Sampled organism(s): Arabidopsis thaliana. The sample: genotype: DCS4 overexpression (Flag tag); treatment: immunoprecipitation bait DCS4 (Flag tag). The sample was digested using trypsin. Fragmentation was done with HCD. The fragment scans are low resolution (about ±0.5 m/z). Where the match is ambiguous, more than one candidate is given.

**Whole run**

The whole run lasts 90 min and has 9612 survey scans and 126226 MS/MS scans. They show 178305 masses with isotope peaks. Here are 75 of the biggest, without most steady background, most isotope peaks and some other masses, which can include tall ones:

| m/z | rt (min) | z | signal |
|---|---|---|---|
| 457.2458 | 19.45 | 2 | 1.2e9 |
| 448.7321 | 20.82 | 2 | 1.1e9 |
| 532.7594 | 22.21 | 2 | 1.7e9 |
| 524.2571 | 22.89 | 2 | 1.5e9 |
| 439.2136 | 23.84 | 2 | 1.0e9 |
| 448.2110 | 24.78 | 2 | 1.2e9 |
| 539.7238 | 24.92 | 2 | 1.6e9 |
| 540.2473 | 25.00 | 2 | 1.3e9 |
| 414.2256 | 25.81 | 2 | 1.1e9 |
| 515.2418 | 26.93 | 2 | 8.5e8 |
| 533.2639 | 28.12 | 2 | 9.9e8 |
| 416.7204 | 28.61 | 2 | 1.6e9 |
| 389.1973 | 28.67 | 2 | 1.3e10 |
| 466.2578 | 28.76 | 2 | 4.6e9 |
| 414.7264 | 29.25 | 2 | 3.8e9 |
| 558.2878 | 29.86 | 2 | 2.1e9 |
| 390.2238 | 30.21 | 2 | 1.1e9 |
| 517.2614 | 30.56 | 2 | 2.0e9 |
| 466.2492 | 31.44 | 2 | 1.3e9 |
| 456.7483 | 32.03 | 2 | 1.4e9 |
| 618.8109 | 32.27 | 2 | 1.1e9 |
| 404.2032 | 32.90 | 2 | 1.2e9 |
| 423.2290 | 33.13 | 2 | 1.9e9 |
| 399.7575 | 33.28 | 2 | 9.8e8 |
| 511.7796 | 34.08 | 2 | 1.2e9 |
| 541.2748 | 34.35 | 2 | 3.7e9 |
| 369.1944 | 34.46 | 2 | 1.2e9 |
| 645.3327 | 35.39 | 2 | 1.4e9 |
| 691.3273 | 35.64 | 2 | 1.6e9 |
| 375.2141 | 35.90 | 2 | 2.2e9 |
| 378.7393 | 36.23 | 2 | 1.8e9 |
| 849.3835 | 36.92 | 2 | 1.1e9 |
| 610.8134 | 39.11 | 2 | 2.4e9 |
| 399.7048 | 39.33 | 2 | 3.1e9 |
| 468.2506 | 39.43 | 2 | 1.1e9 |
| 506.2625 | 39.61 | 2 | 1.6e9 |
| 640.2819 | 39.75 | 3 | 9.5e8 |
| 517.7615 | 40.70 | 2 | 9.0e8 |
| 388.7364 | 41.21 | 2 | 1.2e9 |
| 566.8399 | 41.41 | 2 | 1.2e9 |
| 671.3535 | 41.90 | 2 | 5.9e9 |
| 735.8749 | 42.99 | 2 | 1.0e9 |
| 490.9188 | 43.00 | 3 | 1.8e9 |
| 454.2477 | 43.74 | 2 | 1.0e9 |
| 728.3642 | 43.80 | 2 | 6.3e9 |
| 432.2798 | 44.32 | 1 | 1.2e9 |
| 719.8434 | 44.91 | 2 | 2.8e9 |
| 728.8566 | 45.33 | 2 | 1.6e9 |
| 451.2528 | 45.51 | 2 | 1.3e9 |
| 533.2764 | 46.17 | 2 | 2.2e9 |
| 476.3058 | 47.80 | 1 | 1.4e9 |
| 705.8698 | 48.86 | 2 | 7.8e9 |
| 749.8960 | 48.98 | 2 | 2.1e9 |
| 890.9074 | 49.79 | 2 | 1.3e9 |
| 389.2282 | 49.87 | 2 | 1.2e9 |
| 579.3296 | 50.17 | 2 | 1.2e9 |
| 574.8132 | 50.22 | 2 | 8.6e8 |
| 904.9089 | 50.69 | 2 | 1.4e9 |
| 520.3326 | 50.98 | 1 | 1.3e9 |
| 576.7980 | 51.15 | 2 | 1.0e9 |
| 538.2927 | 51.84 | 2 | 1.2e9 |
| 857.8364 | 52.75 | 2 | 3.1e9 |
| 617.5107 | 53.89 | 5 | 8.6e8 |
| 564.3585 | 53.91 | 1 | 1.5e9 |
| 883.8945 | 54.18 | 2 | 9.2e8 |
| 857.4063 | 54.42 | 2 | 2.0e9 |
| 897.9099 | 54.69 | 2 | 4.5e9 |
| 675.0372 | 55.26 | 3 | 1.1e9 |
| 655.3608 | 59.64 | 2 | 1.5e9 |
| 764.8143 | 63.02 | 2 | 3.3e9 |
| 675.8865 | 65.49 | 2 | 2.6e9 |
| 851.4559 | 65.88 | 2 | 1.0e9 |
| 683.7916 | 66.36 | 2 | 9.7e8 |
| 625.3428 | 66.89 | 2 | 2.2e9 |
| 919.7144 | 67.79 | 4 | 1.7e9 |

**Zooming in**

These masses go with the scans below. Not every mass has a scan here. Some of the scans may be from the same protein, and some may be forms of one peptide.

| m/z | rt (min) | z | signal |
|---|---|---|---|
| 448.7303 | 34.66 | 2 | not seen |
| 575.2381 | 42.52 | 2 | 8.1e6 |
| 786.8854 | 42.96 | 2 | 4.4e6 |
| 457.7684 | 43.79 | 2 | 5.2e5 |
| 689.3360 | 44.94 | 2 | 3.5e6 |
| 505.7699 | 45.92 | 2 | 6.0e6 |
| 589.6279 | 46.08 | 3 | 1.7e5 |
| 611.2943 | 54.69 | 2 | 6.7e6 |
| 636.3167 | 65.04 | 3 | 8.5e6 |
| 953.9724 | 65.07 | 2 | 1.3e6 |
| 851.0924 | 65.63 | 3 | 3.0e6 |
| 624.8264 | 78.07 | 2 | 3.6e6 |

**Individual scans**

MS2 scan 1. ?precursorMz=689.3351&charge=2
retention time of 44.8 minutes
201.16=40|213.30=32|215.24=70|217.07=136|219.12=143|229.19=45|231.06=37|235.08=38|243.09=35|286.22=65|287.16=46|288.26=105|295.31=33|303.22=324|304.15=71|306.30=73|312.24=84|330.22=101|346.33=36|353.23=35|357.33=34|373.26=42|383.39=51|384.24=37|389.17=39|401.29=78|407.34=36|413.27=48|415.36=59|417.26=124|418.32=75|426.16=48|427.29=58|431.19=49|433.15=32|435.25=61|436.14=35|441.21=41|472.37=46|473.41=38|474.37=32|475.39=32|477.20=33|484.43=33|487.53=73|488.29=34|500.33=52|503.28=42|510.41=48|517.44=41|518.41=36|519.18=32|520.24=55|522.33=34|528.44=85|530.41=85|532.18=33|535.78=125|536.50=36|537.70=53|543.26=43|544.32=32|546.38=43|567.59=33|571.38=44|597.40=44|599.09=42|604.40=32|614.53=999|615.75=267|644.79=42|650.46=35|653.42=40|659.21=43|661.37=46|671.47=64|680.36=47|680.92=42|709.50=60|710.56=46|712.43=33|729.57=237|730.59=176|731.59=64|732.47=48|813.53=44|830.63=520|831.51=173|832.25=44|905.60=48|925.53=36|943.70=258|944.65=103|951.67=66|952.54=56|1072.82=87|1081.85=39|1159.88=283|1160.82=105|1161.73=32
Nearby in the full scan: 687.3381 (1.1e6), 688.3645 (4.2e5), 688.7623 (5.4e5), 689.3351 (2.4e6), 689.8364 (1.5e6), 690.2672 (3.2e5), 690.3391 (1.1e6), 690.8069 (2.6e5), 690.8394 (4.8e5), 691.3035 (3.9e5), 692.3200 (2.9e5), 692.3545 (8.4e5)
Hits: {"AFSELTDPVDQR": "confident"}
Peak annotations: 219.12 = b2, 288.26 = b3-H2O, 303.22 = y2, 306.30 = b3, 417.26 = b4-H2O, 435.25 = b4, 517.44 = y4, 530.41 = b5-H2O, 614.53 = y5, 729.57 = y6, 813.53 = y7-NH3, 830.63 = y7, 831.51 = y7+i, 943.70 = y8, 944.65 = y8+i, 1072.82 = y9, 1159.88 = y10, 1160.82 = y10+i

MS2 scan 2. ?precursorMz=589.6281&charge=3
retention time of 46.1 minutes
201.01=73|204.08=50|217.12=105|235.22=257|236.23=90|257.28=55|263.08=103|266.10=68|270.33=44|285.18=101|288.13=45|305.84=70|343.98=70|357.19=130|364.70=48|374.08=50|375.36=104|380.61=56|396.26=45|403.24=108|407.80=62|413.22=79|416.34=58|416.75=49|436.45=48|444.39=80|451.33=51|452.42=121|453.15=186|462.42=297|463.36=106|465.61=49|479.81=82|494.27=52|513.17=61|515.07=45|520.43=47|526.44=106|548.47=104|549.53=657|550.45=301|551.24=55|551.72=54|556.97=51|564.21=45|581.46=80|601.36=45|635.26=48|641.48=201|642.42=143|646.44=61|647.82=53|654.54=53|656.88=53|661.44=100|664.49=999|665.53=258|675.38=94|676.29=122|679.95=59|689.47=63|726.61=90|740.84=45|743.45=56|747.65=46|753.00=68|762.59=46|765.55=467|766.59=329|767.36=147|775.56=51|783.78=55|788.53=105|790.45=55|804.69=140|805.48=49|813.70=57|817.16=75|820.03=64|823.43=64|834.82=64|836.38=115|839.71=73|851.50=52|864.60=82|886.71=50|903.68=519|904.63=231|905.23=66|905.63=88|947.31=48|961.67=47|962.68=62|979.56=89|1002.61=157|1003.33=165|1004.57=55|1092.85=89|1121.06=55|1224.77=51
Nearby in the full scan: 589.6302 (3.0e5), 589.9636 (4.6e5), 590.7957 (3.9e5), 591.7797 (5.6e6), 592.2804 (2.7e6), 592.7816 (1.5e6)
Hits: {"VYFHQLDVTDSSSIR": "confident"}
Peak annotations: 235.22 = a2, 270.33 = y2-H2O, 375.36 = y3, 444.39 = y4-H2O, 452.42 = b7^2, 462.42 = y4, 463.36 = y4+i, 549.53 = y5, 550.45 = y5+i, 646.44 = y6-H2O, 664.49 = y6, 665.53 = y6+i, 675.38 = b5, 753.00 = y13^2, 765.55 = y7, 788.53 = b6, 864.60 = y8, 903.68 = b7, 904.63 = b7+i, 979.56 = y9, 1002.61 = b8, 1092.85 = y10

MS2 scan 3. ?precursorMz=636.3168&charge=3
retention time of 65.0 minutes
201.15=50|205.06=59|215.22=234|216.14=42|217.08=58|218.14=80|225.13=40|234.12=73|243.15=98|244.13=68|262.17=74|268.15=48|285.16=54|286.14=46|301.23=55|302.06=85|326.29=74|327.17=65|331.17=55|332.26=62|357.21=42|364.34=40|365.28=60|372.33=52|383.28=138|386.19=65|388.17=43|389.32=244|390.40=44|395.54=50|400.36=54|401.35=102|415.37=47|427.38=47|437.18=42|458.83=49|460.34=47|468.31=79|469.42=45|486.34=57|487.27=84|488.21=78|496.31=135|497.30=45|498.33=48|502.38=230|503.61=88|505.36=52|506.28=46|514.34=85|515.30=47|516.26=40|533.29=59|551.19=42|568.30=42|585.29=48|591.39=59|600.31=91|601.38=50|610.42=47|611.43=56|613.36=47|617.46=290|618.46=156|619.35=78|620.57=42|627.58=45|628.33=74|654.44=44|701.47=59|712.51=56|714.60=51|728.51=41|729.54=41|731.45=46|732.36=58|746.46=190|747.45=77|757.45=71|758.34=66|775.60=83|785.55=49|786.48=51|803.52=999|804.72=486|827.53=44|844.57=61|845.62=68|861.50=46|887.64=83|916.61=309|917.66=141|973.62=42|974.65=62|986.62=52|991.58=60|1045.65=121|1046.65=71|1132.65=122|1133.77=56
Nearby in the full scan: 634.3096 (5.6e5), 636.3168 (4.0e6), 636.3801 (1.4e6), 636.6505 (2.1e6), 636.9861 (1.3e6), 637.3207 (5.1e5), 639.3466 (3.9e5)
Hits: {"EITGINFSELGEDLGNAK": "confident"}
Peak annotations: 215.22 = a2, 243.15 = b2, 326.29 = b3-H2O, 332.26 = y3, 372.33 = y4-NH3, 383.28 = b4-H2O, 389.32 = y4, 390.40 = y4+i, 401.35 = b4, 458.83 = y9^2, 487.27 = b9-H2O^2, 496.31 = b9^2 or b5-H2O, 502.38 = y5, 514.34 = b5, 610.42 = b6-H2O, 611.43 = b6-NH3, 617.46 = y6, 618.46 = y6+i, 628.33 = b6, 746.46 = y7, 757.45 = b7-H2O, 775.60 = b7, 786.48 = y8-NH3, 803.52 = y8, 804.72 = y8+i, 844.57 = b8-H2O, 916.61 = y9, 917.66 = y9+i, 991.58 = b9, 1045.65 = y10, 1046.65 = y10+i, 1132.65 = y11, 1133.77 = y11+i

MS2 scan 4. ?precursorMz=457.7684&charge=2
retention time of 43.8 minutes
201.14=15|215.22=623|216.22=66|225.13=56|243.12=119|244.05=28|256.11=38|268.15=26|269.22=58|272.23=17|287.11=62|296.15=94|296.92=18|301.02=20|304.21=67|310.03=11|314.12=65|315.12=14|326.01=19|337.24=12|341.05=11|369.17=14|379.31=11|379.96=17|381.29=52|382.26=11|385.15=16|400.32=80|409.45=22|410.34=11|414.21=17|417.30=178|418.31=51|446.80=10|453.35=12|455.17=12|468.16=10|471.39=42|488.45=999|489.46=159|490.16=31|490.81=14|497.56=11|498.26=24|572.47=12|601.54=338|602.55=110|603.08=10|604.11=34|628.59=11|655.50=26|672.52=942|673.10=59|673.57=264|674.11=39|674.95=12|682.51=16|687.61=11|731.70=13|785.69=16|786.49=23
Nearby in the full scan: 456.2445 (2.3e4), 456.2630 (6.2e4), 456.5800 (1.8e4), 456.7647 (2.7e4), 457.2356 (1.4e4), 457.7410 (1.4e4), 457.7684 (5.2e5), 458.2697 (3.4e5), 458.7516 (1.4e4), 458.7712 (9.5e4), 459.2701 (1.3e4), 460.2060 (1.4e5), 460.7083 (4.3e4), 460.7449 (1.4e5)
Hits: {"EIAIALER": "confident"}
Peak annotations: 215.22 = a2, 225.13 = b2-H2O, 243.12 = b2, 287.11 = y2-NH3, 296.15 = b3-H2O, 304.21 = y2, 314.12 = b3, 400.32 = y3-NH3, 417.30 = y3, 418.31 = y3+i, 471.39 = y4-NH3, 488.45 = y4, 489.46 = y4+i, 498.26 = b5, 601.54 = y5, 602.55 = y5+i, 655.50 = y6-NH3, 672.52 = y6

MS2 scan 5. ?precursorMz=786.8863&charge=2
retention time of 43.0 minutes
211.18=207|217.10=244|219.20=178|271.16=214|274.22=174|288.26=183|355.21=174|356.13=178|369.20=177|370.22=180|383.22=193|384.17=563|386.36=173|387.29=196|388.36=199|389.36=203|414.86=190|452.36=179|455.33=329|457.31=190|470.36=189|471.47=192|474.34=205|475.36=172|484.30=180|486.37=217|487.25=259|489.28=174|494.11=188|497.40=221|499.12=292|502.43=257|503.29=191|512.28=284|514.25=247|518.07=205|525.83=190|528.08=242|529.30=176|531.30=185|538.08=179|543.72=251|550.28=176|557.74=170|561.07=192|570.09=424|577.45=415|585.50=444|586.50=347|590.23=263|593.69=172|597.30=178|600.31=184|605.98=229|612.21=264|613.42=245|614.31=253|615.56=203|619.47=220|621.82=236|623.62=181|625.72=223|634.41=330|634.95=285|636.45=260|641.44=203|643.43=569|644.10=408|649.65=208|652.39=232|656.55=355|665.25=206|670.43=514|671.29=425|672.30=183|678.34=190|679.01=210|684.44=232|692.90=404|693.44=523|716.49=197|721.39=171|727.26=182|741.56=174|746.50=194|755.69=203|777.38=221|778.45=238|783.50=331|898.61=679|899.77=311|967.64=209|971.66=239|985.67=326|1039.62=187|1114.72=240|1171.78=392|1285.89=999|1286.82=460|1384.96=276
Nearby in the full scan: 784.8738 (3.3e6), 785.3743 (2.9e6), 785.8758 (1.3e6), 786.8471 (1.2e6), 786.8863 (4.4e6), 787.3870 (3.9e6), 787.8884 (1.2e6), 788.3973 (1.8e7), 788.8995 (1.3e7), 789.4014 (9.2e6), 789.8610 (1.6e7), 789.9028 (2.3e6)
Hits: {"VFHAGTGLDSEGNVVA": "confident"}
Peak annotations: 219.20 = a2, 288.26 = y3, 384.17 = b3, 455.33 = b4, 484.30 = a5, 512.28 = b5, 643.43 = b13^2, 652.39 = b7-H2O, 670.43 = b7, 692.90 = b14^2, 783.50 = b8, 898.61 = b9, 899.77 = b9+i, 967.64 = b10-H2O, 985.67 = b10, 1114.72 = b11, 1171.78 = b12, 1285.89 = b13, 1286.82 = b13+i, 1384.96 = b14

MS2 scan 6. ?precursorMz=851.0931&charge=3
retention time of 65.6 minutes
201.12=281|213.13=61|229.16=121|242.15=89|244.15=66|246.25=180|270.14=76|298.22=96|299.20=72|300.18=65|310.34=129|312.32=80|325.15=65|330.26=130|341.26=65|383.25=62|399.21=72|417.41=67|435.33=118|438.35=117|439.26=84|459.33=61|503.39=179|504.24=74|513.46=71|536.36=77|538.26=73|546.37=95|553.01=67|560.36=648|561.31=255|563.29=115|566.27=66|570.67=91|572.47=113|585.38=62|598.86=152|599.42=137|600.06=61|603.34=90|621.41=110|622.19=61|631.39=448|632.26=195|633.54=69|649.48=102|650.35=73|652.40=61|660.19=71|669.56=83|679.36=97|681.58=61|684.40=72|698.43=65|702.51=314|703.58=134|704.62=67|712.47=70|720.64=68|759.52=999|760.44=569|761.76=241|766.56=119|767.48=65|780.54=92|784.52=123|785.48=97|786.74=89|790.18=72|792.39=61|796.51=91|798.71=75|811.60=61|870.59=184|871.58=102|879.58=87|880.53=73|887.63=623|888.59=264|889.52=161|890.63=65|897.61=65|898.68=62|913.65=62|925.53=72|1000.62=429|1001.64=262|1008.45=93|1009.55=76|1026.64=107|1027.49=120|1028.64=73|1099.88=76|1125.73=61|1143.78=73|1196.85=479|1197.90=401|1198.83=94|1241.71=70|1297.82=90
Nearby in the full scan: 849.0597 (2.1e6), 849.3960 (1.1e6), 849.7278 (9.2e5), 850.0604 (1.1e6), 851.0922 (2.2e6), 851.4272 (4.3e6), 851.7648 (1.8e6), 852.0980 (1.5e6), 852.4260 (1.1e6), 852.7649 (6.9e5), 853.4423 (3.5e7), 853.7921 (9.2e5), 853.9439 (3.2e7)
Hits: {"TVESFGYLEVETPVLQGAAGGAEAR": "confident"}
Peak annotations: 201.12 = b2, 246.25 = y2, 312.32 = b3-H2O, 330.26 = b3, 417.41 = b4, 503.39 = y5, 504.24 = y5+i, 536.36 = a5, 546.37 = b5-H2O, 560.36 = y6, 561.31 = y6+i, 598.86 = y13^2, 603.34 = b6-H2O, 621.41 = b6, 631.39 = y7, 632.26 = y7+i, 649.48 = y14^2, 669.56 = b12-H2O^2, 702.51 = y8, 703.58 = y8+i, 759.52 = y9, 760.44 = y9+i, 784.52 = b7, 870.59 = y10-NH3, 871.58 = y10-NH3+i, 879.58 = b8-H2O, 887.63 = y10, 888.59 = y10+i, 897.61 = b8, 925.53 = b17^2, 1000.62 = y11, 1001.64 = y11+i, 1026.64 = b9, 1125.73 = b10, 1196.85 = y13, 1197.90 = y13+i, 1297.82 = y14

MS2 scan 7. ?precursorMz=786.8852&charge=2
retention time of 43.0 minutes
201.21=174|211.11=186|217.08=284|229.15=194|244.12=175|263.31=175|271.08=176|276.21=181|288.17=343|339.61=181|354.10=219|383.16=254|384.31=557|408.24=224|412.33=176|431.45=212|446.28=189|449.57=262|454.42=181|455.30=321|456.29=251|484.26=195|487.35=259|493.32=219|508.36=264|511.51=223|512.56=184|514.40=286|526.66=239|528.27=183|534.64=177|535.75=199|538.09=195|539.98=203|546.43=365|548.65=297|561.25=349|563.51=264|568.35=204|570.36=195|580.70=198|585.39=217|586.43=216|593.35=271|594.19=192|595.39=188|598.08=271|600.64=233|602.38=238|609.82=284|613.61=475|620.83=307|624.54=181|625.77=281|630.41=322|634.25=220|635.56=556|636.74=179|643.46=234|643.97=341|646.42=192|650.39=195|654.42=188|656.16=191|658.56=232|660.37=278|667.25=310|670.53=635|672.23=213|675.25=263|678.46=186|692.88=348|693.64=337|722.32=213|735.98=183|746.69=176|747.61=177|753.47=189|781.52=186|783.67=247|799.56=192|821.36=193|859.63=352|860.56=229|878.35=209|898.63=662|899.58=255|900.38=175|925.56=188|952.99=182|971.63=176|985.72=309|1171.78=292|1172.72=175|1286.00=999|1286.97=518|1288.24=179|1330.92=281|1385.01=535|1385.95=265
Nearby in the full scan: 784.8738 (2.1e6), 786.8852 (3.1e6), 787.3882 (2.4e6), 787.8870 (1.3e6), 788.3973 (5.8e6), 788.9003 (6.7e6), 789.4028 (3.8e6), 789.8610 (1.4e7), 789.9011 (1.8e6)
The same precursor as scan 5 and at about the same time. Shared peaks include that scan's b7, b8, b9, b10, b12, b13, b14 and y3.
Hits: {"VFHAGTGLDSEGNVVA": "confident"}
Peak annotations: 288.17 = y3, 384.31 = b3, 455.30 = b4, 613.61 = b6, 670.53 = b7, 783.67 = b8, 898.63 = b9, 899.58 = b9+i, 985.72 = b10, 1171.78 = b12, 1172.72 = b12+i, 1286.00 = b13, 1286.97 = b13+i, 1385.01 = b14, 1385.95 = b14+i

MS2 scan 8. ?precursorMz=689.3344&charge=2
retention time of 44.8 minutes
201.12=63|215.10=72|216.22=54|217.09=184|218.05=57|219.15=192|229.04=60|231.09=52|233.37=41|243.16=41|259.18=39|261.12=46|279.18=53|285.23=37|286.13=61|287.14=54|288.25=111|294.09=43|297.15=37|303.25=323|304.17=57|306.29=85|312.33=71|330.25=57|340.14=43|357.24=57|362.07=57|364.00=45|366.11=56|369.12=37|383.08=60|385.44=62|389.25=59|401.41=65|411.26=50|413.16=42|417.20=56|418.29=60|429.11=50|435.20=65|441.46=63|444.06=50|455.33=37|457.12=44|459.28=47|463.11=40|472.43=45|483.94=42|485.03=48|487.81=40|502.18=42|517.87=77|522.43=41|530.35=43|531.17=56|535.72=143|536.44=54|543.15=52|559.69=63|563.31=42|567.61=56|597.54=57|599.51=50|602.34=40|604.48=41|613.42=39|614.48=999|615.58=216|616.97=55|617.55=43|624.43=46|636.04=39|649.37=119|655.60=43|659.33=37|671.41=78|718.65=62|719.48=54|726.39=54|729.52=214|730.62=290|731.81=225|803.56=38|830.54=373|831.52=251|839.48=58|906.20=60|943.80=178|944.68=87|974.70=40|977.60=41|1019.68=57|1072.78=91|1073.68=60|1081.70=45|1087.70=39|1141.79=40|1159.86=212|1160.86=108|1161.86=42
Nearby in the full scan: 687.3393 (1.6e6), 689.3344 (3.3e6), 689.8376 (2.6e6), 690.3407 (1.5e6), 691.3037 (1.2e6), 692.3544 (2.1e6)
Same precursor as scan 1 and at about the same time. Shared peaks include scan 1's b4, y2, y5, y6, y7, y8, y9 and y10.
Hits: {"AFSELTDPVDQR": "confident"}
Peak annotations: 219.15 = b2, 288.25 = b3-H2O, 303.25 = y2, 306.29 = b3, 418.29 = y3, 435.20 = b4, 530.35 = b5-H2O, 614.48 = y5, 615.58 = y5+i, 649.37 = b6, 729.52 = y6, 830.54 = y7, 831.52 = y7+i, 943.80 = y8, 944.68 = y8+i, 1072.78 = y9, 1073.68 = y9+i, 1159.86 = y10, 1160.86 = y10+i

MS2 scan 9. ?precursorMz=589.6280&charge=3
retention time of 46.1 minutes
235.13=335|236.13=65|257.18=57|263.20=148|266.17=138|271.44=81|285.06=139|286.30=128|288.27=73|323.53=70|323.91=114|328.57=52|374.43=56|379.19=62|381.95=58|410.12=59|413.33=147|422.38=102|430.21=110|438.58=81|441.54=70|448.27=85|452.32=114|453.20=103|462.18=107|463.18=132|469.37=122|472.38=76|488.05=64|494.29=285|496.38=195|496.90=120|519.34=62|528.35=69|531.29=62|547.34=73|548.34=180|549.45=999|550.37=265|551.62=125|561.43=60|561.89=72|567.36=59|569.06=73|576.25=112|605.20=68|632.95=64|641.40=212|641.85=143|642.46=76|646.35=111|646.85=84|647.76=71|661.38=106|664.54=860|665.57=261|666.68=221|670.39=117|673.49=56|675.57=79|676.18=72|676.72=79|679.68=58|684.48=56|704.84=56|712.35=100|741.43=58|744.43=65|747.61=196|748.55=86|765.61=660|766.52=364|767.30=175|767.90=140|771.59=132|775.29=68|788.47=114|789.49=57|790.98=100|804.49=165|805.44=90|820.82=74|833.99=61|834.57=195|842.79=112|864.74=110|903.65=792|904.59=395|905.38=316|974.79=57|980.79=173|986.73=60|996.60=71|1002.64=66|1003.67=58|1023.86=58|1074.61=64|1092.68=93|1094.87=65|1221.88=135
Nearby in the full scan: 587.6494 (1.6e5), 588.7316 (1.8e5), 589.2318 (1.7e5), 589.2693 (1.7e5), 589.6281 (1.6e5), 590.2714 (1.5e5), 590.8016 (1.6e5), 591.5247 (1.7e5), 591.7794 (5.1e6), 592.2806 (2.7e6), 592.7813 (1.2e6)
Same precursor as scan 2 and at about the same time. Recurring here: scan 2's b7, b7^2, b8, y5, y6, y7, y8 and y10.
Hits: {"VYFHQLDVTDSSSIR": "confident"}
Peak annotations: 263.20 = b2, 452.32 = b7^2, 547.34 = b4, 549.45 = y5, 550.37 = y5+i, 664.54 = y6, 665.57 = y6+i, 675.57 = b5, 679.68 = y12^2, 765.61 = y7, 766.52 = y7+i, 771.59 = b6-NH3, 834.57 = y14^2, 864.74 = y8, 903.65 = b7, 904.59 = b7+i, 1002.64 = b8, 1092.68 = y10

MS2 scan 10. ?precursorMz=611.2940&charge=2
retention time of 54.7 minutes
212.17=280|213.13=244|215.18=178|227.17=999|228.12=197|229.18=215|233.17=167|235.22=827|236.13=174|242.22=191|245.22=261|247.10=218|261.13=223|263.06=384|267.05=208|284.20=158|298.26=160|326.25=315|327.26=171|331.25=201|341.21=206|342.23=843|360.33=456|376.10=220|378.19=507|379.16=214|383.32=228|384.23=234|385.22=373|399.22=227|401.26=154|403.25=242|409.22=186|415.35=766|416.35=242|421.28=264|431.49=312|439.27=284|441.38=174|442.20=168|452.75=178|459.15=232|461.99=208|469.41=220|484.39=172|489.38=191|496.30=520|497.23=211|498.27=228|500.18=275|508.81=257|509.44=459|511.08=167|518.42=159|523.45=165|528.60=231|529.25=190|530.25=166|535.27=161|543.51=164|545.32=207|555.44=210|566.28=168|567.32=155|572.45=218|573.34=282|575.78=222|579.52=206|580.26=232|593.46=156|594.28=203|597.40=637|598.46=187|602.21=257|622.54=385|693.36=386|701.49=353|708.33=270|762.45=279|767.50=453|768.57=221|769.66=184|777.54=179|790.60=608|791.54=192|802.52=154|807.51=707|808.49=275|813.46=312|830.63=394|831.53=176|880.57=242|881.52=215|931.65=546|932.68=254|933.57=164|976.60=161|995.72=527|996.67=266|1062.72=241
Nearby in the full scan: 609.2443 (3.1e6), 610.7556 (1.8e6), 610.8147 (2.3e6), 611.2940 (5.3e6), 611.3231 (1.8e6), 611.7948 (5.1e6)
Hits: {"YVDMIANPEVA": "probable"}
Peak annotations: 235.22 = a2, 245.22 = b2-H2O, 263.06 = b2, 360.33 = b3-H2O, 378.19 = b3, 415.35 = y4, 416.35 = y4+i, 509.44 = b4, 529.25 = y5, 622.54 = b5, 693.36 = b6, 807.51 = b7, 808.49 = b7+i

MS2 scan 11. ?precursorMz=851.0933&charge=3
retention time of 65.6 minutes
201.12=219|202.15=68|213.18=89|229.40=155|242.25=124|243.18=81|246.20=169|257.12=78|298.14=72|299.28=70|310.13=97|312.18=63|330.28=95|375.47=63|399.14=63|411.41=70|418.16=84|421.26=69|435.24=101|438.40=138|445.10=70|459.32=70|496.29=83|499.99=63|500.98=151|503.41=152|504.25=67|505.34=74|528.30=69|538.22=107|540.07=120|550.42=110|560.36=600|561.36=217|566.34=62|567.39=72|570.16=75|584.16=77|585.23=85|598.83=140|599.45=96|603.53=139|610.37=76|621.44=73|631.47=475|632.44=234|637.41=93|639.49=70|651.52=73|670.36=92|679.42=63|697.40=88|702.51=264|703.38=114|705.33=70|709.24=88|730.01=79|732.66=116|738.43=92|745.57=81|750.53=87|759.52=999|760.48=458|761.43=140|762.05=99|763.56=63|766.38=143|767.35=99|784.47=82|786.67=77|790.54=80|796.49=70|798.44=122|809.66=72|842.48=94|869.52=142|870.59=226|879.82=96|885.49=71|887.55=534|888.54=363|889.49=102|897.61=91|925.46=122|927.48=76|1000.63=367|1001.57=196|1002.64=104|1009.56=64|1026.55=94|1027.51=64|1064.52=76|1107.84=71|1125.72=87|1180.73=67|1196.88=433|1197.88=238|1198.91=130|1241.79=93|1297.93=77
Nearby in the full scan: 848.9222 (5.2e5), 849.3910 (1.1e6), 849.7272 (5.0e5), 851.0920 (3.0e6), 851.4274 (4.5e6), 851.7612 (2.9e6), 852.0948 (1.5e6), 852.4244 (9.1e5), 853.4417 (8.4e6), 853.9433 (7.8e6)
The same precursor as scan 6 and at about the same time. Shared peaks include that scan's y7, y8, y9, y10, y11, y13, y13^2 and y14.
Hits: {"TVESFGYLEVETPVLQGAAGGAEAR": "confident"}
Peak annotations: 201.12 = b2, 246.20 = y2, 312.18 = b3-H2O, 330.28 = b3, 500.98 = y11^2, 503.41 = y5, 504.25 = y5+i, 550.42 = y12^2, 560.36 = y6, 561.36 = y6+i, 598.83 = y13^2, 621.44 = b6, 631.47 = y7, 632.44 = y7+i, 702.51 = y8, 703.38 = y8+i, 759.52 = y9, 760.48 = y9+i, 763.56 = y16^2, 766.38 = b7-H2O, 784.47 = b7, 869.52 = y10-H2O or a8, 887.55 = y10, 888.54 = y10+i, 1000.63 = y11, 1001.57 = y11+i, 1026.55 = b9, 1027.51 = b9+i, 1125.72 = b10, 1196.88 = y13, 1197.88 = y13+i, 1297.93 = y14

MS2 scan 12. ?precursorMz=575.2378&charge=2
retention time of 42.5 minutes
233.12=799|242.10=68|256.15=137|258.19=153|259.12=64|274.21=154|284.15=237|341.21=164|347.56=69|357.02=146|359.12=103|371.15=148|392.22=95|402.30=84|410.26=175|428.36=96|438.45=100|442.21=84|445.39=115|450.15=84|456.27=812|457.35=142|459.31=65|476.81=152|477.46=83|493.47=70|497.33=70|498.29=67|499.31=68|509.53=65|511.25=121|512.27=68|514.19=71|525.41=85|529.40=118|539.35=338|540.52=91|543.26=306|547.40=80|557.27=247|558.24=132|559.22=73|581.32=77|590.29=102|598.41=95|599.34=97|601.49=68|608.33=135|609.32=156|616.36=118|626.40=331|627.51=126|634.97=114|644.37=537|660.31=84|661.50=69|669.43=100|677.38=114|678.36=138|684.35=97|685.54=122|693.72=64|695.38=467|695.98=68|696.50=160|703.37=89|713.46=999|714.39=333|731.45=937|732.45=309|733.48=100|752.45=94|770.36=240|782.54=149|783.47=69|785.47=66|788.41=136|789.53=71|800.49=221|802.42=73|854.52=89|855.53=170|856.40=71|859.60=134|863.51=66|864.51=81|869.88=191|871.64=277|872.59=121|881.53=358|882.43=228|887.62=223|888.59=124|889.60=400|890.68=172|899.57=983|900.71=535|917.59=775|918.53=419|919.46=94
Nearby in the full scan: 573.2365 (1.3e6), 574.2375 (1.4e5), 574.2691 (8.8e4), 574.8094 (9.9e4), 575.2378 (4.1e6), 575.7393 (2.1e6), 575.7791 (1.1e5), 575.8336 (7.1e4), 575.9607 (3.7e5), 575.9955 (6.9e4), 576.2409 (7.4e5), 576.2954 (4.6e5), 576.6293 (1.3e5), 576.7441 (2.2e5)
Hits: {"SPGEGDTSWVD": "confident"}
Peak annotations: 233.12 = y2, 242.10 = b3, 371.15 = b4, 410.26 = b5-H2O, 428.36 = b5, 543.26 = b6, 626.40 = b7-H2O, 627.51 = b7-H2O+i, 644.37 = b7, 713.46 = b8-H2O, 714.39 = b8-H2O+i, 731.45 = b8, 732.45 = b8+i, 917.59 = b9, 918.53 = b9+i

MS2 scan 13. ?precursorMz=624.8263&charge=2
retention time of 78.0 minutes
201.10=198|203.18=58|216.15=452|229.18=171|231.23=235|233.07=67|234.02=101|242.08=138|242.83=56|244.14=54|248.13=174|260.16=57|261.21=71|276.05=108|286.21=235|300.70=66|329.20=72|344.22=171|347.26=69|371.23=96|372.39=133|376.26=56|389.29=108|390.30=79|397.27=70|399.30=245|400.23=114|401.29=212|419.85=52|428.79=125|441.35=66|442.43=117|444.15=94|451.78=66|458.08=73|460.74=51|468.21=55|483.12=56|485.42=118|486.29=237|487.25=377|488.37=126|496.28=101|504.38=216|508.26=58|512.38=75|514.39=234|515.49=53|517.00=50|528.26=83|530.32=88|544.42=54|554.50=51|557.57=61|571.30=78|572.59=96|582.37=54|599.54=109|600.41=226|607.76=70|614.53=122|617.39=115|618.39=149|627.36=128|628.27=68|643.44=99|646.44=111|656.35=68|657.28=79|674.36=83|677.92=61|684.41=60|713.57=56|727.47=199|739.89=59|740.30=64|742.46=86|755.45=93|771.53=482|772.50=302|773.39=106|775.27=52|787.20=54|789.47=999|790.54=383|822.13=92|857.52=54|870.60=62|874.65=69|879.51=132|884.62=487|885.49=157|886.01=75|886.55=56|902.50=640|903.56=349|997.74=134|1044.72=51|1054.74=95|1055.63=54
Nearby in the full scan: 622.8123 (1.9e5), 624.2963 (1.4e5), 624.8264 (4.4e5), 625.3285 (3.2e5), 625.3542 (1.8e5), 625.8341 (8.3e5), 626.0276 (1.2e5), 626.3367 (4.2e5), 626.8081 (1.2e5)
Hits: {"QFIDIGDILGAS": "confident"}
Peak annotations: 216.15 = y3-H2O, 234.02 = y3, 248.13 = a2, 276.05 = b2, 329.20 = y4-H2O, 347.26 = y4, 371.23 = b3-H2O, 372.39 = b3-NH3, 389.29 = b3, 486.29 = b4-H2O, 487.25 = b4-NH3, 488.37 = b4-NH3+i, 504.38 = b4, 600.41 = b5-NH3, 617.39 = b5, 656.35 = b6-H2O, 674.36 = b6, 727.47 = y8-H2O, 771.53 = b7-H2O, 772.50 = b7-H2O+i, 789.47 = b7, 790.54 = b7+i, 884.62 = b8-H2O, 902.50 = b8, 903.56 = b8+i, 997.74 = b9-H2O, 1054.74 = b10-H2O

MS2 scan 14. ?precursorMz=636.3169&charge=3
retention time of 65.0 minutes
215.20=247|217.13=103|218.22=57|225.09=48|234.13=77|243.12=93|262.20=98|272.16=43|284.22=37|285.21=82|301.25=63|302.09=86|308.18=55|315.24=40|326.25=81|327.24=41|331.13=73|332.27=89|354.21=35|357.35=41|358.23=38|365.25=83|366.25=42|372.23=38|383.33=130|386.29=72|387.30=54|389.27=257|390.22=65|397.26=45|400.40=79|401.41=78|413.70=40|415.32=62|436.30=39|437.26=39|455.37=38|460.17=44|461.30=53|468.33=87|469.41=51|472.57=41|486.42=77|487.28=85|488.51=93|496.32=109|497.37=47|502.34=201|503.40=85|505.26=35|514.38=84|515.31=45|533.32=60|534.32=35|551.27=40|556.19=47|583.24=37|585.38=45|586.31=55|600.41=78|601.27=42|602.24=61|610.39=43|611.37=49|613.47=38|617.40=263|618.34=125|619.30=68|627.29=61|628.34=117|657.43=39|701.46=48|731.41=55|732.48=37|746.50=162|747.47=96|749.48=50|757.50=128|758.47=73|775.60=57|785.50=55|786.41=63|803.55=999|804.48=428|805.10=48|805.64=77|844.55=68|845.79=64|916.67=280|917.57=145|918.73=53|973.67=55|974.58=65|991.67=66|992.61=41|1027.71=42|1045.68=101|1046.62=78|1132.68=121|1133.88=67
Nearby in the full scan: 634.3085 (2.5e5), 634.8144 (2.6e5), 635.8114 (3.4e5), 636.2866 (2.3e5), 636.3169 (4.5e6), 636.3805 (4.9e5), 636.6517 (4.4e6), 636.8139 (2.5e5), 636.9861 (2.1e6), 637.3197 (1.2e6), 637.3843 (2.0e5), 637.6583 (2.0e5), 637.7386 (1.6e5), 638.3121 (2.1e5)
The same precursor as scan 3 and at about the same time. Shared peaks include that scan's y4, y5, y6, y7, y8, y9, y10 and y11.
Hits: {"EITGINFSELGEDLGNAK": "confident"}
Peak annotations: 215.20 = a2, 243.12 = b2, 326.25 = b3-H2O, 332.27 = y3, 383.33 = b4-H2O, 389.27 = y4, 390.22 = y4+i, 487.28 = b9-H2O^2, 496.32 = b9^2 or b5-H2O, 502.34 = y5, 503.40 = y5+i, 514.38 = b5, 617.40 = y6, 618.34 = y6+i, 628.34 = b6, 746.50 = y7, 747.47 = y7+i, 757.50 = b7-H2O, 775.60 = b7, 803.55 = y8, 804.48 = y8+i, 916.67 = y9, 917.57 = y9+i, 991.67 = b9, 992.61 = b9+i, 1045.68 = y10, 1046.62 = y10+i, 1132.68 = y11

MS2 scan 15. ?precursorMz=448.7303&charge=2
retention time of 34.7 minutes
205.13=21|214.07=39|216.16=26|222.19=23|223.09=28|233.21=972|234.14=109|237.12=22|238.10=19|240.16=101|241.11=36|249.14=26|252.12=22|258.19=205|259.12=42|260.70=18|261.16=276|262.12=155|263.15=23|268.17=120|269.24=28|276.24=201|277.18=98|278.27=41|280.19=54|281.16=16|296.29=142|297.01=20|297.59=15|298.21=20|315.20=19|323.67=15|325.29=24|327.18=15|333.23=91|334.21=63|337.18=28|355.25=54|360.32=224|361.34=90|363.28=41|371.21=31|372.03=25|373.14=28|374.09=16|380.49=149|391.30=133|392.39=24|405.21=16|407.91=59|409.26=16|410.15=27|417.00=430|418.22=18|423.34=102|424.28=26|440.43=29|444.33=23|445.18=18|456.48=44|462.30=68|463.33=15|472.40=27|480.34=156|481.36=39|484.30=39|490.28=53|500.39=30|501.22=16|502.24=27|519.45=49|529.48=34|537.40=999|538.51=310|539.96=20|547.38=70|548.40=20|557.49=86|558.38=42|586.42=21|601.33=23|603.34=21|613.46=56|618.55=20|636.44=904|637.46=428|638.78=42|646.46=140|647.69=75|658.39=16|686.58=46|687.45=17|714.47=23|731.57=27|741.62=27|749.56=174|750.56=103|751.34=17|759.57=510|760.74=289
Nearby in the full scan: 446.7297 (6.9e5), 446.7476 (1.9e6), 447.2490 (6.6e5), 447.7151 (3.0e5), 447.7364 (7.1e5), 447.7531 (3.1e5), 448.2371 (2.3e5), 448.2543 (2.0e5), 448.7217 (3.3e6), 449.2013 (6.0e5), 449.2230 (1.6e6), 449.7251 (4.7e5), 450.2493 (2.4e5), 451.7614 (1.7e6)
Hits: {"M[+15.9949]LVGGFEK": "confident"}
Peak annotations: 233.21 = a2, 258.19 = y2-H2O, 261.16 = b2, 276.24 = y2, 360.32 = b3, 423.34 = y3, 424.28 = y3+i, 462.30 = y4-H2O, 480.34 = y4, 481.36 = y4+i, 537.40 = y5, 538.51 = y5+i, 636.44 = y6, 637.46 = y6+i, 749.56 = y7, 750.56 = y7+i

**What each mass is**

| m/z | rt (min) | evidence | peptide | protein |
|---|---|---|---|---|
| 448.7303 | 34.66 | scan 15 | M[+15.9949]LVGGFEK | OVA5 |
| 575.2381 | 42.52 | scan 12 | SPGEGDTSWVD | clpP1 |
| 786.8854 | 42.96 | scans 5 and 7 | VFHAGTGLDSEGNVVA | PUR2 |
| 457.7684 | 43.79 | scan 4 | EIAIALER | UGT71B7 (or a close relative) |
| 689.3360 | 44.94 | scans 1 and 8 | AFSELTDPVDQR | OVA5 |
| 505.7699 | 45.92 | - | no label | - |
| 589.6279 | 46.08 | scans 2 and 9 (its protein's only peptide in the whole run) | VYFHQLDVTDSSSIR | Short-chain dehydrogenase/reductase (A0A7G2FIU9) (rests on one peptide) |
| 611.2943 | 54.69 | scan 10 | YVDMIANPEVA | OVA5 |
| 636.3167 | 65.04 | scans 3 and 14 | EITGINFSELGEDLGNAK | OVA5 |
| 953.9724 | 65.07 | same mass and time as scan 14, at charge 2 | EITGINFSELGEDLGNAK | OVA5 |
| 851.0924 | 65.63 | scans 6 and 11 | TVESFGYLEVETPVLQGAAGGAEAR | OVA5 |
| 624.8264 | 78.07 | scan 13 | QFIDIGDILGAS | OVA5 |

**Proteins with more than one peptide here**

- Scans 1, 3, 6, 8, 10, 11, 13, 14 and 15: 6 peptides of Lysine--tRNA ligase, chloroplastic/mitochondrial (OVA5, Q9LJE2). These scans cover residues 182-193, 239-249, 265-289, 315-322, 403-420 and 503-514 of its 602 residues.